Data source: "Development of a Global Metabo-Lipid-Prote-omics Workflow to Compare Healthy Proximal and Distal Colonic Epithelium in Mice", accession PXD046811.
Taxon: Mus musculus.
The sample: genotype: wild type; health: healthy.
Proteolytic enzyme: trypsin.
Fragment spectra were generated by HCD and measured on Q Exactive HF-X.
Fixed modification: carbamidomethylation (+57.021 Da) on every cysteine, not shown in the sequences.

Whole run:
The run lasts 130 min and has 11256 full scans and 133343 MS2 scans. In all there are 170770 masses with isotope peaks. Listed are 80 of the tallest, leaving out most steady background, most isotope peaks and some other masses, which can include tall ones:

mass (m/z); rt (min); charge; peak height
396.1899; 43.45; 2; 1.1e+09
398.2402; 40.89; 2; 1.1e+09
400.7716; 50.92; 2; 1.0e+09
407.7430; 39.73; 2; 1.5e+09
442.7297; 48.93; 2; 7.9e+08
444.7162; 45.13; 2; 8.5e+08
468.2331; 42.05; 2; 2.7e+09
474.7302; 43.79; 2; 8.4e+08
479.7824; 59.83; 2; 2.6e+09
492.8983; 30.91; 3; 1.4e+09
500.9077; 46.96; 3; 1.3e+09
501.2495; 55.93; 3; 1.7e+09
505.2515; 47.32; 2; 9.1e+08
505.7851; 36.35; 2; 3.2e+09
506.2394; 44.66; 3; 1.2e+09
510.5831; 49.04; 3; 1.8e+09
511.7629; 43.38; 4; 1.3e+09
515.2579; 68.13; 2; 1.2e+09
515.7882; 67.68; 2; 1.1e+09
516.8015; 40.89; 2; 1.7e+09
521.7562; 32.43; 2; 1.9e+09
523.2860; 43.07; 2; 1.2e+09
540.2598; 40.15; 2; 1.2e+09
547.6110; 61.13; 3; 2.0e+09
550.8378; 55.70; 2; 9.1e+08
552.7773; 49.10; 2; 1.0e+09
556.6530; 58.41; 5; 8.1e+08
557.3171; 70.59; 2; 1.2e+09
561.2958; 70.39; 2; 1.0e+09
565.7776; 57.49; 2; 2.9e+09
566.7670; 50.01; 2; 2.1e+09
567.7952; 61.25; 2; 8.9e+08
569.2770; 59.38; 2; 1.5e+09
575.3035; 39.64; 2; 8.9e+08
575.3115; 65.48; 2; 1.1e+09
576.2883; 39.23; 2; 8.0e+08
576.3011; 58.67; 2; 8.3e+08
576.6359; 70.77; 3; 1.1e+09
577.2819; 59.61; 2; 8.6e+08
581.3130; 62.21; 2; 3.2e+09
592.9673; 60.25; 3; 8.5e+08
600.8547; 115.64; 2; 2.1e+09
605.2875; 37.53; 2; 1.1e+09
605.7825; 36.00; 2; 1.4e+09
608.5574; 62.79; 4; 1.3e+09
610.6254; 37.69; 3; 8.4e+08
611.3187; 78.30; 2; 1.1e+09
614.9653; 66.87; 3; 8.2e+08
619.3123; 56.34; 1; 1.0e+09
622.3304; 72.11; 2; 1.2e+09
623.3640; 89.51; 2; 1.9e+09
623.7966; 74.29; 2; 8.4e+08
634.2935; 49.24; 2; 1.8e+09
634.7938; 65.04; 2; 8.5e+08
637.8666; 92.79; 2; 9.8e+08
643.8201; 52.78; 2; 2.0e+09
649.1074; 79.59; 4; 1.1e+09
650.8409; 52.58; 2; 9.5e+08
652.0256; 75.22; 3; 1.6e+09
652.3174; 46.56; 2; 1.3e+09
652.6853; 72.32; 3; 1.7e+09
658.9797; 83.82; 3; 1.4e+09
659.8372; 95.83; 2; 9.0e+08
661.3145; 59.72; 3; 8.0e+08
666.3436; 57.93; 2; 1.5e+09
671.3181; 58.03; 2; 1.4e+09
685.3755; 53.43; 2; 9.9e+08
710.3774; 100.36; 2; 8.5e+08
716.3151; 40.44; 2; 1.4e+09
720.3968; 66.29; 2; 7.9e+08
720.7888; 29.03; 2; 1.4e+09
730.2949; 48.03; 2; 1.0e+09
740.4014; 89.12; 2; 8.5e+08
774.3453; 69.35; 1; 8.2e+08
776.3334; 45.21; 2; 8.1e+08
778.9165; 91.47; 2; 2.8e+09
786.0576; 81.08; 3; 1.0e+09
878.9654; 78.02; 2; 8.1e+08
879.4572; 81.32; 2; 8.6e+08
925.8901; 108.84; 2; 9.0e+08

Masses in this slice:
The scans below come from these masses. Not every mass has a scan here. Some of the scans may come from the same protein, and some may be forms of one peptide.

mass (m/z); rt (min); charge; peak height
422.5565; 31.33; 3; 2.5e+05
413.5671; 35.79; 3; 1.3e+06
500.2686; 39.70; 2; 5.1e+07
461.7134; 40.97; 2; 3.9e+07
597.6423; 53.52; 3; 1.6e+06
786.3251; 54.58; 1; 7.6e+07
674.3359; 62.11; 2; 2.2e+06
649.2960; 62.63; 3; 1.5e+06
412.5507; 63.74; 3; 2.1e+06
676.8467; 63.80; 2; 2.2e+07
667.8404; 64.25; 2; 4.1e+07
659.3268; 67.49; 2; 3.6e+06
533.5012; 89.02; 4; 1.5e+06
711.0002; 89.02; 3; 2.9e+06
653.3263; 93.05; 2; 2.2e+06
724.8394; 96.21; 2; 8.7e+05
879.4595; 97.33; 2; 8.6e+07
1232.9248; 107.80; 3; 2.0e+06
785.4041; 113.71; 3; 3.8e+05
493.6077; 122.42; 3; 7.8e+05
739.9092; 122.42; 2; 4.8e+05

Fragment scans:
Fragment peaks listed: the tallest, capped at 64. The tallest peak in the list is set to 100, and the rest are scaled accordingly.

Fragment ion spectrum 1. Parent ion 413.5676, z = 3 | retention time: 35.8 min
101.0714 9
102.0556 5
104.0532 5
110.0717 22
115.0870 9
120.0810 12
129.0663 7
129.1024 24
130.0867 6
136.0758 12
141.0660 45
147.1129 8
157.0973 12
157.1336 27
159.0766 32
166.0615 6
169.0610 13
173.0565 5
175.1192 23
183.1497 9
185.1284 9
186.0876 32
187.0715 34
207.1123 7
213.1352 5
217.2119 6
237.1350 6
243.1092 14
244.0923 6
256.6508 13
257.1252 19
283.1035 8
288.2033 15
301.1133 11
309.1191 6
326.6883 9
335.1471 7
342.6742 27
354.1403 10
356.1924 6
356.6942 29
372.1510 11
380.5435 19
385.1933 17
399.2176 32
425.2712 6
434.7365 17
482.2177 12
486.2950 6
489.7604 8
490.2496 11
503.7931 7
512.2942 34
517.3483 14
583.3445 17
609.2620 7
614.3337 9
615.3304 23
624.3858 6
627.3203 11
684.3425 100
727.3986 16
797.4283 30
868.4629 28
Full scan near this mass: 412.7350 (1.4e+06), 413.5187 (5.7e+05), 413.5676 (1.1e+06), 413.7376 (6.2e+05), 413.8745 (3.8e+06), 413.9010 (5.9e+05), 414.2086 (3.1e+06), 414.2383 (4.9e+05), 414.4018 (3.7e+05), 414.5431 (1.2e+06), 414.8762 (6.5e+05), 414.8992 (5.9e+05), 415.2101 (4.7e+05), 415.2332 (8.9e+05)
Marked peaks:
mz,ion
175.1192,y1
110.0717,immonium H
380.5435,y9^3
288.2033,y2
517.3483,y4
609.2620,b5
237.1350,b2
102.0556,immonium E
Proposed peptide: VHENEITKLR
How sure: high, 90%
Likely also present: ADGQALGDSHLR (3+, m/z 413.87): b2 187.0715, b3 244.0923, b4 372.1510, y4 512.2942, y5 627.3203, y6 684.3425, y7 797.4283, y8 868.4629

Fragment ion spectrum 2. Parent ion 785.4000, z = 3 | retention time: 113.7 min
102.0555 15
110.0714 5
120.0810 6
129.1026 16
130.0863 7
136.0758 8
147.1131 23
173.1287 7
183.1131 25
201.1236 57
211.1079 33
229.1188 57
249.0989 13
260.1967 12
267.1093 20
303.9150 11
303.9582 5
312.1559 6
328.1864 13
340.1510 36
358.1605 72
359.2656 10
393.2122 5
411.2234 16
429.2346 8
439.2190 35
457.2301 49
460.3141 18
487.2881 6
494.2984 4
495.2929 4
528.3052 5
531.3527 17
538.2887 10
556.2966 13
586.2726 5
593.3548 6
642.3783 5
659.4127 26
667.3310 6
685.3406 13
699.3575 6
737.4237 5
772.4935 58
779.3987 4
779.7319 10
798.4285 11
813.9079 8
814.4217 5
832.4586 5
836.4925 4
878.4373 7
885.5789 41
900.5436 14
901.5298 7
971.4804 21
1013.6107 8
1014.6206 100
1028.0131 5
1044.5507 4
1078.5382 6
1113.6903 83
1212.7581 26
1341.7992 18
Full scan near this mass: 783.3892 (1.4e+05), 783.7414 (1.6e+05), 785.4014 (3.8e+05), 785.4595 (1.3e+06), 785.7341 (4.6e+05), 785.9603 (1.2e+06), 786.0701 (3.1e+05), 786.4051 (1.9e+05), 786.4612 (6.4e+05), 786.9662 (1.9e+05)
Marked peaks:
mz,ion
147.1131,y1
267.1093,b2
129.1026,y1-H2O
102.0555,a1
900.5436,y8
249.0989,b2-H2O
260.1967,y2
779.7319,p-NH3^3
136.0758,immonium Y
1013.6107,y9
130.0863,y1-NH3
120.0810,immonium F
110.0714,immonium H
832.4586,y15^2
494.2984,y4
779.3987,p-H2O^3
1044.5507,y18^2
Proposed peptide: EHFNYYSLDTALGHLVFSLK
How sure: high, 90%
Likely also present: EVEVVEIIQATVIK (2+, m/z 785.46): b2 229.1188, b3 358.1605, y3 359.2656, b4 457.2301, y4 460.3141, y5 531.3527, b5 556.2966, y6 659.4127, b6 685.3406, y7 772.4935, b7 798.4285, y8 885.5789, y9 1014.6206, y10 1113.6903, y11 1212.7581, y12 1341.7992

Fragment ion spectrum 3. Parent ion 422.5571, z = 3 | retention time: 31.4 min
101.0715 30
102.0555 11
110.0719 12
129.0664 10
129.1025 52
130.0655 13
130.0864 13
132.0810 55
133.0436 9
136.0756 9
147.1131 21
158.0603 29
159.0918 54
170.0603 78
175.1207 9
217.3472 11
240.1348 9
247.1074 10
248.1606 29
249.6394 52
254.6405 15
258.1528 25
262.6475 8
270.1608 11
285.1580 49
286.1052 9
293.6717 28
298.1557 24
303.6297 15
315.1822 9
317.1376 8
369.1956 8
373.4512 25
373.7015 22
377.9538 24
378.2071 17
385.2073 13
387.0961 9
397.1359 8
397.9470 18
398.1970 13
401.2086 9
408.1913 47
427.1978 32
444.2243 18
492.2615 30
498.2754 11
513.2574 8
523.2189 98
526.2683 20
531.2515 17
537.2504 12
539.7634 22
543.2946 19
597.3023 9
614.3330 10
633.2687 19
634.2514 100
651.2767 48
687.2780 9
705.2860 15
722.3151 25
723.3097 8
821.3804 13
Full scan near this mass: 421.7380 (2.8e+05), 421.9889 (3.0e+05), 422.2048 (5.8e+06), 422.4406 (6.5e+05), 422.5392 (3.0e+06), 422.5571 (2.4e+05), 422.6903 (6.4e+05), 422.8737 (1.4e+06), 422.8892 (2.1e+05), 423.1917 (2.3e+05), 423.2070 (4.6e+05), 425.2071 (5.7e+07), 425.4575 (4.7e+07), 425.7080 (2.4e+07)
Marked peaks: none
Proposed peptide: none found

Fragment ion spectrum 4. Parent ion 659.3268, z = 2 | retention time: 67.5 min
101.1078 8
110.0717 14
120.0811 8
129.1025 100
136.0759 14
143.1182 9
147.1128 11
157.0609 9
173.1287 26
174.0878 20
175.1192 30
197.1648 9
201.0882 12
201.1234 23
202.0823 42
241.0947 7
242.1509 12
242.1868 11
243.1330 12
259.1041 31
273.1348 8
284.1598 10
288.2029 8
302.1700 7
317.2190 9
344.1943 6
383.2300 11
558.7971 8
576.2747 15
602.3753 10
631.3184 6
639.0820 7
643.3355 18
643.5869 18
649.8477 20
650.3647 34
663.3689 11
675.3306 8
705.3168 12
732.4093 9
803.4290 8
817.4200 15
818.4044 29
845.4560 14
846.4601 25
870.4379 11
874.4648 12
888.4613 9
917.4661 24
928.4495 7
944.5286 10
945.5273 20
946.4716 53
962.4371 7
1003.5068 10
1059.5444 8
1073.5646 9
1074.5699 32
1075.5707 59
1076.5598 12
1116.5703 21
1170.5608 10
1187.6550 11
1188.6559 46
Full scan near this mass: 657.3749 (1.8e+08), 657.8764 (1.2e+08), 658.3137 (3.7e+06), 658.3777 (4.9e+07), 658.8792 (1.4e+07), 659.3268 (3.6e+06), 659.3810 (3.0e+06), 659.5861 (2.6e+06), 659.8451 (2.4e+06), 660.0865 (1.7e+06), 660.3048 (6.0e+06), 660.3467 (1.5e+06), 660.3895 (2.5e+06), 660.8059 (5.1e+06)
Marked peaks:
mz,ion
129.1025,y1-H2O
946.4716,y9
202.0823,b2
259.1041,b3
1116.5703,y11
174.0878,a2
817.4200,y8
242.1868,y2-H2O
147.1128,y1
317.2190,y3
120.0811,immonium F
1059.5444,y10
101.1078,immonium K
928.4495,y9-H2O
241.0947,b3-H2O
Proposed peptide: NSGIEN[Ammonia-loss]GAFQGLK
How sure: low, 40%
Close rivals: NSGIENGAFQ[Ammonia-loss]GLK (very low, 30%)
The doubt is over which residue is modified.

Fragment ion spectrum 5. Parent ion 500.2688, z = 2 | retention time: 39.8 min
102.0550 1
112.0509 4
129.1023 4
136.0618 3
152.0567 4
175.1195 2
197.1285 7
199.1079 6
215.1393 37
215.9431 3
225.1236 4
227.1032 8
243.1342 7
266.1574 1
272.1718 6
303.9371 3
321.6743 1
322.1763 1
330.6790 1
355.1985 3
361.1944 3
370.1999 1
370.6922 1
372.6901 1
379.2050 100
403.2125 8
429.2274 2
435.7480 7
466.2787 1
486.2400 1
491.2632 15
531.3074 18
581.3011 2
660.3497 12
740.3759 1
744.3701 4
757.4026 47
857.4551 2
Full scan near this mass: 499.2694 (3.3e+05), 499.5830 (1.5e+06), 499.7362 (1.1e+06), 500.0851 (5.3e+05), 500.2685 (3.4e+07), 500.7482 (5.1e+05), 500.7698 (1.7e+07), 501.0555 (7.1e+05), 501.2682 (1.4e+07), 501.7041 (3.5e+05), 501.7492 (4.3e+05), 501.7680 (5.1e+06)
Marked peaks:
mz,ion
379.2050,y6^2
757.4026,y6
215.1393,a2
531.3074,y4
491.2632,p-H2O^2
660.3497,y5
403.2125,y3
227.1032,int PE
435.7480,y7^2
243.1342,b2
272.1718,y2
199.1079,int PE-CO
225.1236,b2-H2O
355.1985,int PEK
175.1195,y1
370.6922,y6-NH3^2
102.0550,a1
486.2400,int PEKM
370.1999,y6-H2O^2
740.3759,y6-NH3
322.1763,b3-H2O
330.6790,y5^2
266.1574,y4^2
321.6743,y5-H2O^2
Proposed peptide: ELPEKMPR
How sure: very high, 99%

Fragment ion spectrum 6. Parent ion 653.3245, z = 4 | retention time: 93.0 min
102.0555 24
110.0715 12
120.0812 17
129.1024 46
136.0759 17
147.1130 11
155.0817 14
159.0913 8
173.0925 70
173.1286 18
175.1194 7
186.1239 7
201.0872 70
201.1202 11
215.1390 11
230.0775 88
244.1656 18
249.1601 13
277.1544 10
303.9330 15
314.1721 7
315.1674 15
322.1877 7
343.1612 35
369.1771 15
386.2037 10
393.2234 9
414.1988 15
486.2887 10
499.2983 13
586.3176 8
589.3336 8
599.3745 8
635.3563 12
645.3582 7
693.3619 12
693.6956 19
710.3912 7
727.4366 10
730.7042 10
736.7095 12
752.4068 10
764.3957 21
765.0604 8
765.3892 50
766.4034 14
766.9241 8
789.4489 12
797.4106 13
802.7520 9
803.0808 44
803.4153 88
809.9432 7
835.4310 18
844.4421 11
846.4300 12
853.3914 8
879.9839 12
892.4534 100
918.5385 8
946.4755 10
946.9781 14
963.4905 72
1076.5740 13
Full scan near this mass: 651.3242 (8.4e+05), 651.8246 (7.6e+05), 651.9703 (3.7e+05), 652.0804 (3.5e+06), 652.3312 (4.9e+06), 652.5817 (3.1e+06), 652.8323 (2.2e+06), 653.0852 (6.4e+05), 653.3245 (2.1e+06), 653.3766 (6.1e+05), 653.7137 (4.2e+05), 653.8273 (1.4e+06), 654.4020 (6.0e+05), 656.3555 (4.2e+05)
Marked peaks: none
Proposed peptide: none found

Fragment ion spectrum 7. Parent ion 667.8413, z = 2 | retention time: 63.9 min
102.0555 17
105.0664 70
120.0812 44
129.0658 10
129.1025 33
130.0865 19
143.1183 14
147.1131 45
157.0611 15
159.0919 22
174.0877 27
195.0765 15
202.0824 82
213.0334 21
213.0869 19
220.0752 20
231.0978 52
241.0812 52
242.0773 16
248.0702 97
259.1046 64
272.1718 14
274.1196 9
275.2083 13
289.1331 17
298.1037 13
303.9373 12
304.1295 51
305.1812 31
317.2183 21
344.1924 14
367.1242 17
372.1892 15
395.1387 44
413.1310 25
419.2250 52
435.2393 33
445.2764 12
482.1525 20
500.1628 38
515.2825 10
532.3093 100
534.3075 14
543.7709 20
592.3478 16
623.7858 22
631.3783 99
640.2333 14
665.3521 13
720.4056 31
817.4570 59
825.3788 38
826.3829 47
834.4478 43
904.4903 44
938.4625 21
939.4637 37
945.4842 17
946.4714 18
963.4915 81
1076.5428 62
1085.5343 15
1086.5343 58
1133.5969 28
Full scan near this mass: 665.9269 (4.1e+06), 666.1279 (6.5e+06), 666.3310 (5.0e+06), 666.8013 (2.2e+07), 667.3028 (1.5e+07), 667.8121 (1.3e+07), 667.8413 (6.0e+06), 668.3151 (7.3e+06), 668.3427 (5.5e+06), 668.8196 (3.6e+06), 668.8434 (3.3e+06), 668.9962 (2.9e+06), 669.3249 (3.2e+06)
Marked peaks:
mz,ion
202.0824,b2
963.4915,y9
259.1046,b3
147.1131,y1
120.0812,immonium F
834.4478,y8
129.1025,y1-H2O
720.4056,y7
1133.5969,y11
174.0877,a2
317.2183,y3
130.0865,y1-NH3
946.4714,y9-NH3
102.0555,immonium E
945.4842,y9-H2O
242.0773,b3-NH3
592.3478,y5
372.1892,b4
344.1924,a4
445.2764,y4
Proposed peptide: NSGIENGAFQGLK
How sure: very high, 99%

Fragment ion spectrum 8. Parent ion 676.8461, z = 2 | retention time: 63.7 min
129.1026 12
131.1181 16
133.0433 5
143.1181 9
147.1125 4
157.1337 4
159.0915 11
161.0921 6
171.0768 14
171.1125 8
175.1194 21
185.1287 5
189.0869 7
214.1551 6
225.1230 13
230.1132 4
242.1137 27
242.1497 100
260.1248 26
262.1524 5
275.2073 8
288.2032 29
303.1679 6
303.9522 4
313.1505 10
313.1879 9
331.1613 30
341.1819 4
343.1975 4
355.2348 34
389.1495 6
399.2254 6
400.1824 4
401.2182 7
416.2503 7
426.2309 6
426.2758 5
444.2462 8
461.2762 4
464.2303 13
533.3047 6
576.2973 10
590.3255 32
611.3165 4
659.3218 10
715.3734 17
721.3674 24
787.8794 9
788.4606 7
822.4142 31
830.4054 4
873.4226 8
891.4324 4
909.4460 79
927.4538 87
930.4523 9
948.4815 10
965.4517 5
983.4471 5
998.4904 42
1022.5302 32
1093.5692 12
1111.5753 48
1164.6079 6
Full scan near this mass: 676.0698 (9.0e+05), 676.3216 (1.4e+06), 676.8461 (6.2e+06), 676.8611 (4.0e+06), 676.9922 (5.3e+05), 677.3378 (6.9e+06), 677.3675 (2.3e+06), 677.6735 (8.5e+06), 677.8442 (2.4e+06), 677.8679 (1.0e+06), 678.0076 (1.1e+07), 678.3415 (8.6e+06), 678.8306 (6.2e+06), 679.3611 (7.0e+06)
Marked peaks:
mz,ion
909.4460,y9
590.3255,y6
1022.5302,y10
822.4142,y8
331.1613,b4
242.1137,b3-H2O
260.1248,b3
721.3674,y7
175.1194,y1
171.0768,b2-H2O
1093.5692,y11
313.1505,b4-H2O
444.2462,b5
189.0869,b2
416.2503,a5
426.2309,b5-H2O
1164.6079,y12
533.3047,y5
161.0921,a2
303.1679,a4
262.1524,y2
230.1132,int SAA
891.4324,y9-H2O
343.1975,int SAAL
Proposed peptide: TSAALSTMGSAISR
How sure: very high, 99%

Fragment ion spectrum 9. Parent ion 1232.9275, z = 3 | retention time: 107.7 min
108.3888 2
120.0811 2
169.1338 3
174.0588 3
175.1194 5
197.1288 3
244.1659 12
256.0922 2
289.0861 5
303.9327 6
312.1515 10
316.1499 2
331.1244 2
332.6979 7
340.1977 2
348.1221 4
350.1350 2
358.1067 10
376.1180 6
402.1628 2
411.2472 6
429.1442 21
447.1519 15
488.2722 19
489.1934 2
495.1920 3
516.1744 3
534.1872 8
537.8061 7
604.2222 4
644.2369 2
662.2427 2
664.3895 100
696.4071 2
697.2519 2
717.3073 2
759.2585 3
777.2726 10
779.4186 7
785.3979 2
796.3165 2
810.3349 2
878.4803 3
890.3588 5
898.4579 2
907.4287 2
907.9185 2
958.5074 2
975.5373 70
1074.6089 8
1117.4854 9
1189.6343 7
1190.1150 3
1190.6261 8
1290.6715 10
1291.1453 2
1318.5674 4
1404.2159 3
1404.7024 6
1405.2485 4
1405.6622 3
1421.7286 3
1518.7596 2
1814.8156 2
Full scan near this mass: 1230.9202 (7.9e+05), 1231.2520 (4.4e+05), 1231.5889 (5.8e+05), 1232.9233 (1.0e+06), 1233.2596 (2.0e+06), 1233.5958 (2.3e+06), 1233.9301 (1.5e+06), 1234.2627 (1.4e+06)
Marked peaks:
mz,ion
664.3895,y6
975.5373,y9
429.1442,b4-H2O
488.2722,y9^2
447.1519,b4
358.1067,b3-H2O
1290.6715,y12
777.2726,b7
1117.4854,b10
1074.6089,y10
1190.6261,y22^2+i
534.1872,b5
332.6979,y6^2
1189.6343,y11
537.8061,y10^2
779.4186,y7
411.2472,y3
1404.7024,y13-NH3
376.1180,b3
175.1194,y1
890.3588,b8
289.0861,b2
348.1221,a3
1318.5674,b12
1421.7286,y13
1190.1150,y22^2
169.1338,int VP-CO
174.0588,b1
878.4803,y8
516.1744,b5-H2O
1404.2159,y26^2
197.1288,int VP
495.1920,int DFMT
759.2585,b7-H2O
316.1499,int LSD
350.1350,int SDF
120.0811,immonium F
662.2427,b6
331.1244,int SQD
402.1628,int ASQD
958.5074,y9-NH3
907.4287,b17^2
340.1977,int PNK
644.2369,b6-H2O
Proposed peptide: [Acetyl]-MDSASQDINLNSPNKGVLSDFMTDVPVDPGVVHR
How sure: very high, 99%

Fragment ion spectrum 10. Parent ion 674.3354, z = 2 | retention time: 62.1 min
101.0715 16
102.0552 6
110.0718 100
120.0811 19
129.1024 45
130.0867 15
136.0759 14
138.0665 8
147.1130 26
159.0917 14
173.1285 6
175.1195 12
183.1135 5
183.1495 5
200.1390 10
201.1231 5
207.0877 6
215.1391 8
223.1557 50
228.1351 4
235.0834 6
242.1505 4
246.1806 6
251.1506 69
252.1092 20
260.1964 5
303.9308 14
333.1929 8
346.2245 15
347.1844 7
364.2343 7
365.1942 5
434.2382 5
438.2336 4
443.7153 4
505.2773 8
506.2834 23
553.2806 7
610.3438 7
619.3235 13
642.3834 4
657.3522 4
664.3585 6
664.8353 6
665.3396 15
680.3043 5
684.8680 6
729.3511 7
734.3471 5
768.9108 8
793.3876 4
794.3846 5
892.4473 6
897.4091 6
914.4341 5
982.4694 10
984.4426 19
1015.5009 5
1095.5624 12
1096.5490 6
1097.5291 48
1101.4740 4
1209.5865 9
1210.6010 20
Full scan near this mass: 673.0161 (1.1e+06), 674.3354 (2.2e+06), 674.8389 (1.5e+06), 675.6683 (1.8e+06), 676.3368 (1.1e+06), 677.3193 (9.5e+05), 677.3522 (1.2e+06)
Marked peaks:
mz,ion
110.0718,immonium H
251.1506,b2
223.1557,a2
1097.5291,y9
129.1024,y1-H2O
147.1130,y1
1210.6010,y10
984.4426,y8
101.0715,immonium Q
346.2245,b3-H2O
130.0867,y1-NH3
665.3396,p-H2O^2
159.0917,immonium W
136.0759,immonium Y
619.3235,y5
333.1929,y2
729.3511,b6
364.2343,b3
173.1285,int LS-CO
897.4091,y7
434.2382,y3
183.1135,int LS-H2O
201.1231,int LS
734.3471,y6
914.4341,b8
Proposed peptide: HLLSYDGQTWK
How sure: high, 90%

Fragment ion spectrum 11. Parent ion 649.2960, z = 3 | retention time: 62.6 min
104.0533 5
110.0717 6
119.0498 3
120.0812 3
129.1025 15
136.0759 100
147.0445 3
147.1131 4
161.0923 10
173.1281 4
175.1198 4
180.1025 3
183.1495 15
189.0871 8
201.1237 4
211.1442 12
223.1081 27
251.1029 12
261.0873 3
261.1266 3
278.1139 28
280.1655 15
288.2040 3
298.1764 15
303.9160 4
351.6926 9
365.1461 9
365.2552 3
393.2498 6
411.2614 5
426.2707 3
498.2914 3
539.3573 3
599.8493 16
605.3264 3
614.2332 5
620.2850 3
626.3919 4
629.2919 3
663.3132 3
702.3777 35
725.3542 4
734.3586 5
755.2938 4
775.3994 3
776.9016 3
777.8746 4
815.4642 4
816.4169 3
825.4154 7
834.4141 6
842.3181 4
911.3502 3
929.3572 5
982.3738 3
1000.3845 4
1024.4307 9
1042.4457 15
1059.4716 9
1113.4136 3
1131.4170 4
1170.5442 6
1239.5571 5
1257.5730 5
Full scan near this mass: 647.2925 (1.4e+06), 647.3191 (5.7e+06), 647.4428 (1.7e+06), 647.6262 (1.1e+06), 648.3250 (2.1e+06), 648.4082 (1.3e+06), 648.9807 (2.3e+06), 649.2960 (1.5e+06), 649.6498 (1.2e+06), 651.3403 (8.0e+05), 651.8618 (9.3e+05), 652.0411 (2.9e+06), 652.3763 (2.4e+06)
Marked peaks:
mz,ion
702.3777,y6
351.6926,y6^2
110.0717,immonium H
104.0533,immonium M
614.2332,b5
175.1198,y1
815.4642,y7
1000.3845,b9
1131.4170,b10
620.2850,y16^3
605.3264,y5
982.3738,b9-H2O
1113.4136,b10-H2O
288.2040,y2
Proposed peptide: SCQHTPSDSMLPTSELR
How sure: high, 90%

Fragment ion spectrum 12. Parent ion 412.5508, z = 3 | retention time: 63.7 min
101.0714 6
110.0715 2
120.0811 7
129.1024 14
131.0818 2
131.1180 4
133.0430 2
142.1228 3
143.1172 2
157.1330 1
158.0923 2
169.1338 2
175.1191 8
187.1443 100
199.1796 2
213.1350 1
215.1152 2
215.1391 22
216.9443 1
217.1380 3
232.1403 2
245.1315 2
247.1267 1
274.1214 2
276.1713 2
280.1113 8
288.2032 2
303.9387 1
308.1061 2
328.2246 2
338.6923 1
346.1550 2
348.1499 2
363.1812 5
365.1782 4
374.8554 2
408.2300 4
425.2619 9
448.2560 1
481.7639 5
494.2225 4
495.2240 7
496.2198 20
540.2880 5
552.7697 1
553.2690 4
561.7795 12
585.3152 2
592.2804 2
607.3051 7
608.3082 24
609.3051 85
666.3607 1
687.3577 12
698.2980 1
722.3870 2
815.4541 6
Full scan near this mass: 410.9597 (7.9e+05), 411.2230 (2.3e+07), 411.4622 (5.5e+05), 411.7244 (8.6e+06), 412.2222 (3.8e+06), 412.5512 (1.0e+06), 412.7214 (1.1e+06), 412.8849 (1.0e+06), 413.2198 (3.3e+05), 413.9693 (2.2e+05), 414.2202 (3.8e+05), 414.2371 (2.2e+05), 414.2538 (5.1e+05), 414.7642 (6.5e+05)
Marked peaks:
mz,ion
561.7795,y8^2
687.3577,y5
425.2619,y3
175.1191,y1
120.0811,immonium F
815.4541,y6
481.7639,y7^2
540.2880,y4
408.2300,y6^2
553.2690,y8-NH3^2
288.2032,y2
110.0715,immonium H
374.8554,y8^3
133.0430,immonium C(cam)
274.1214,b2
158.0923,y1-NH3
552.7697,y8-H2O^2
213.1350,y3^2
Proposed peptide: ICFKFDHLR
How sure: very high, 99%
Likely also present: TILMMGR (2+, m/z 411.22): b2 215.1391, y2 232.1403, b3 328.2246, y3 363.1812, y4 494.2225, y5 607.3051

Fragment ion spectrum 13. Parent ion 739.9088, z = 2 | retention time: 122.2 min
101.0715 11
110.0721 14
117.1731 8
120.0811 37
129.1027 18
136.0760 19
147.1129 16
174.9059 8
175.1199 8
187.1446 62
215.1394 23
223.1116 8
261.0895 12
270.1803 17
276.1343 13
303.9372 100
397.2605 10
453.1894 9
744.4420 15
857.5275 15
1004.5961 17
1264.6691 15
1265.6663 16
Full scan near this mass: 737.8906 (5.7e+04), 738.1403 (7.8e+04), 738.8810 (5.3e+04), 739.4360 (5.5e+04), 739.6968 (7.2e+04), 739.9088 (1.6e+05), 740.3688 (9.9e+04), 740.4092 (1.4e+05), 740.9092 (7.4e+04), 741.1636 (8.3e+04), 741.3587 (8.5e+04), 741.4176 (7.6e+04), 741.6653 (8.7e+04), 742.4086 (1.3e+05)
Marked peaks:
mz,ion
187.1446,a2
120.0811,immonium F
215.1394,b2
129.1027,y1-H2O
1004.5961,y8
147.1129,y1
1265.6663,y10+i
857.5275,y7
744.4420,y6
1264.6691,y10
110.0721,immonium H
261.0895,int ME
397.2605,y3
Proposed peptide: TIMEFLSFLHLK
How sure: very high, 99%

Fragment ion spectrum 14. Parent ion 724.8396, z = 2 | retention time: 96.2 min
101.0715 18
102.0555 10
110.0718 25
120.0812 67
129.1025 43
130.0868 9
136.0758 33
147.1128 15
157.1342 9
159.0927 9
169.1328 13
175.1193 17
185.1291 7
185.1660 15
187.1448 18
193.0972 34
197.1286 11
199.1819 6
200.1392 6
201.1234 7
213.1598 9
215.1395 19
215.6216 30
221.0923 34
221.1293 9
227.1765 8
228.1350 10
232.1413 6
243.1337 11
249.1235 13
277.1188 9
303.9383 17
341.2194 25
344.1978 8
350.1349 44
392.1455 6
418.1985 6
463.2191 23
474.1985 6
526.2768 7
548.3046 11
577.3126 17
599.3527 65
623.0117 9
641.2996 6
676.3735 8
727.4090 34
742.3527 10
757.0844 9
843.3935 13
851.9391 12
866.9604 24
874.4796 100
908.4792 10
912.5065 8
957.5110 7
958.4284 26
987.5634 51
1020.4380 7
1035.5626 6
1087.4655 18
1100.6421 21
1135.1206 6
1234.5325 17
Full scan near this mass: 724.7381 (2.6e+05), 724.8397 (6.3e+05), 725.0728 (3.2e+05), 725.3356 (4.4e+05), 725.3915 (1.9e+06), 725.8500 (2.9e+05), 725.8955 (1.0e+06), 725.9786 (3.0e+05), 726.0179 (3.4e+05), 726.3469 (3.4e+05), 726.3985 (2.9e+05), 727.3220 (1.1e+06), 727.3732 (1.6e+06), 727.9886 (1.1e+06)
Marked peaks:
mz,ion
120.0812,immonium F
958.4284,y8
215.1395,b2
187.1448,a2
1087.4655,y9
175.1193,y1
1234.5325,y10
843.3935,y7
197.1286,b2-H2O
102.0555,immonium E
742.3527,y6
344.1978,b3-H2O
526.2768,y4
392.1455,int FED
641.2996,y5
232.1413,y2
Proposed peptide: LTFEDTTDFFGR
How sure: very high, 99%
Likely also present: GYELLFQPEVVR (2+, m/z 725.39): b2 221.0923, b3 350.1349, b4 463.2191, y5 599.3527, y6 727.4090, y7 874.4796, y8 987.5634, y9 1100.6421

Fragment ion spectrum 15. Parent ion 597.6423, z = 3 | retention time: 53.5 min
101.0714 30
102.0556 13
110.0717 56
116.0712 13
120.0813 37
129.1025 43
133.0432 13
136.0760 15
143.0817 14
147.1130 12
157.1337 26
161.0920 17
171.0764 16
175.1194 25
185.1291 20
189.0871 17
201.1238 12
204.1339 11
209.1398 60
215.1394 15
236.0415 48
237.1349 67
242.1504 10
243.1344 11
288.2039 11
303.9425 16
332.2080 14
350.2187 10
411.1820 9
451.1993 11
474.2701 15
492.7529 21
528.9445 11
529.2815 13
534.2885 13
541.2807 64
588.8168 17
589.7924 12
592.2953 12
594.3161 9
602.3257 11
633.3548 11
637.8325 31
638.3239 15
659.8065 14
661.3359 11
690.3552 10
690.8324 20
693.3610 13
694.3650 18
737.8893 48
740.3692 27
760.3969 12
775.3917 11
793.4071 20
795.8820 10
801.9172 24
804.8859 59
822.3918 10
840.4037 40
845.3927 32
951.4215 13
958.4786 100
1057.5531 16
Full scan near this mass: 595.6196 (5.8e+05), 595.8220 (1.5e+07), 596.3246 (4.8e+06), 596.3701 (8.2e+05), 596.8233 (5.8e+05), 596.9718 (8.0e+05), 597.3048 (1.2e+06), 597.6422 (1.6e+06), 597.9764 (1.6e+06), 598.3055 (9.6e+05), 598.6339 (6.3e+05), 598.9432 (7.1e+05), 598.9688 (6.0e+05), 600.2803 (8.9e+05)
Marked peaks:
mz,ion
737.8893,y13^2
129.1025,y1-H2O
637.8325,y11^2
101.0714,immonium Q
801.9172,y14^2
793.4071,y14-NH3^2
694.3650,y12^2
161.0920,a2
189.0871,b2
171.0764,b2-H2O
102.0556,immonium E
133.0432,immonium C(cam)
147.1130,y1
451.1993,y4
661.3359,y6
594.3161,y10^2
Proposed peptide: STQSLSLQREPLGSCK
How sure: very high, 99%

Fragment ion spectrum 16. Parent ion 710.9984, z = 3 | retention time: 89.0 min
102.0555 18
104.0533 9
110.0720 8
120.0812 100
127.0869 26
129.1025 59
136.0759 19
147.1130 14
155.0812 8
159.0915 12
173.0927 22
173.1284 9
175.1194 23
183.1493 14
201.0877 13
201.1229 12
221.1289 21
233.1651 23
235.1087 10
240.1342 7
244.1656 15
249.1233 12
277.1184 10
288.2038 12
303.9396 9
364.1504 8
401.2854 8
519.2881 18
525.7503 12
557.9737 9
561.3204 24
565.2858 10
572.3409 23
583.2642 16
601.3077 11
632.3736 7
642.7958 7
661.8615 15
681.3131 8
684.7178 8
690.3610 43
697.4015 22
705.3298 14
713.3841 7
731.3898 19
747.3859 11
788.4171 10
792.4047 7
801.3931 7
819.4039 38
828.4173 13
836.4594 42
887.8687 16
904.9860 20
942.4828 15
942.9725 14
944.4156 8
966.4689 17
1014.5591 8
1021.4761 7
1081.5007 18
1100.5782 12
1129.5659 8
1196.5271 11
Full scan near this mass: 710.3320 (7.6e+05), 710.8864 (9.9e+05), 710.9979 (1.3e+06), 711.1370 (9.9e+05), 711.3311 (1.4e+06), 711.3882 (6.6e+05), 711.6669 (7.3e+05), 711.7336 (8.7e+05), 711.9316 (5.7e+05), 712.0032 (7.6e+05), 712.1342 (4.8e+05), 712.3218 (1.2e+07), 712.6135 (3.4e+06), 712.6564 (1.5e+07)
Marked peaks:
mz,ion
120.0812,immonium F
690.3610,y5
819.4039,y6
561.3204,y4
175.1194,y1
102.0555,immonium E
1081.5007,y8
966.4689,y7
583.2642,b9^2
705.3298,p-NH3^3
525.7503,b8^2
288.2038,y2
1196.5271,y9
401.2854,y3
240.1342,b2-H2O
801.3931,y6-H2O
Proposed peptide: KECKIEFDDFEECLLR
How sure: very high, 99%

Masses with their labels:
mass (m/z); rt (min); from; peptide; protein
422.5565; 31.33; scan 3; unknown; -
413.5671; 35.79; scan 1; VHENEITKLR; Dcn
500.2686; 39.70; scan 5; ELPEKMPR; Dcn
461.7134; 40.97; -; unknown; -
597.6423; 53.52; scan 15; STQSLSLQREPLGSCK; Ag2
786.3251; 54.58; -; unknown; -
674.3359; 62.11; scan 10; HLLSYDGQTWK; Zbp1
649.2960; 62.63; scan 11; SCQHTPSDSMLPTSELR; Zbp1
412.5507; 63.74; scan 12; ICFKFDHLR; Capza2
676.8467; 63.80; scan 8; TSAALSTMGSAISR; Tpd52l2
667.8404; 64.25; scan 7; NSGIENGAFQGLK; Dcn
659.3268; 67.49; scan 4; NSGIEN[Ammonia-loss]GAFQGLK (only a guess); Dcn, if the peptide is right
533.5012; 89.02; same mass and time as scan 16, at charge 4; KECKIEFDDFEECLLR; Ndufs5
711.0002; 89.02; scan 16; KECKIEFDDFEECLLR; Ndufs5
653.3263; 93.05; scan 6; unknown; -
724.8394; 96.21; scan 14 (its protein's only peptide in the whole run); LTFEDTTDFFGR; Nr2c2ap (rests on one peptide)
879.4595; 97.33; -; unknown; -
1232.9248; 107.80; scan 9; [Acetyl]-MDSASQDINLNSPNKGVLSDFMTDVPVDPGVVHR; Tpd52l2
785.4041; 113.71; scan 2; EHFNYYSLDTALGHLVFSLK; Rap1gap
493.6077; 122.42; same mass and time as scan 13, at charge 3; TIMEFLSFLHLK; Gal
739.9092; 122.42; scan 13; TIMEFLSFLHLK; Gal

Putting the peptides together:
- Scans 1, 5 and 7: 3 peptides of Decorin (Dcn, P28654). These scans cover residues 138-145, 152-161 and 183-195 of its 354 residues. Scan 4 may belong here too.
- Scans 8 and 9: 2 peptides of Tumor protein D54 (Tpd52l2, Q9CYZ2). These scans cover residues 1-34 and 140-153 of its 220 residues.
- Scans 10 and 11: 2 peptides of Z-DNA-binding protein 1 (Zbp1, Q9QY24). These scans cover residues 132-142 and 360-376 of its 411 residues.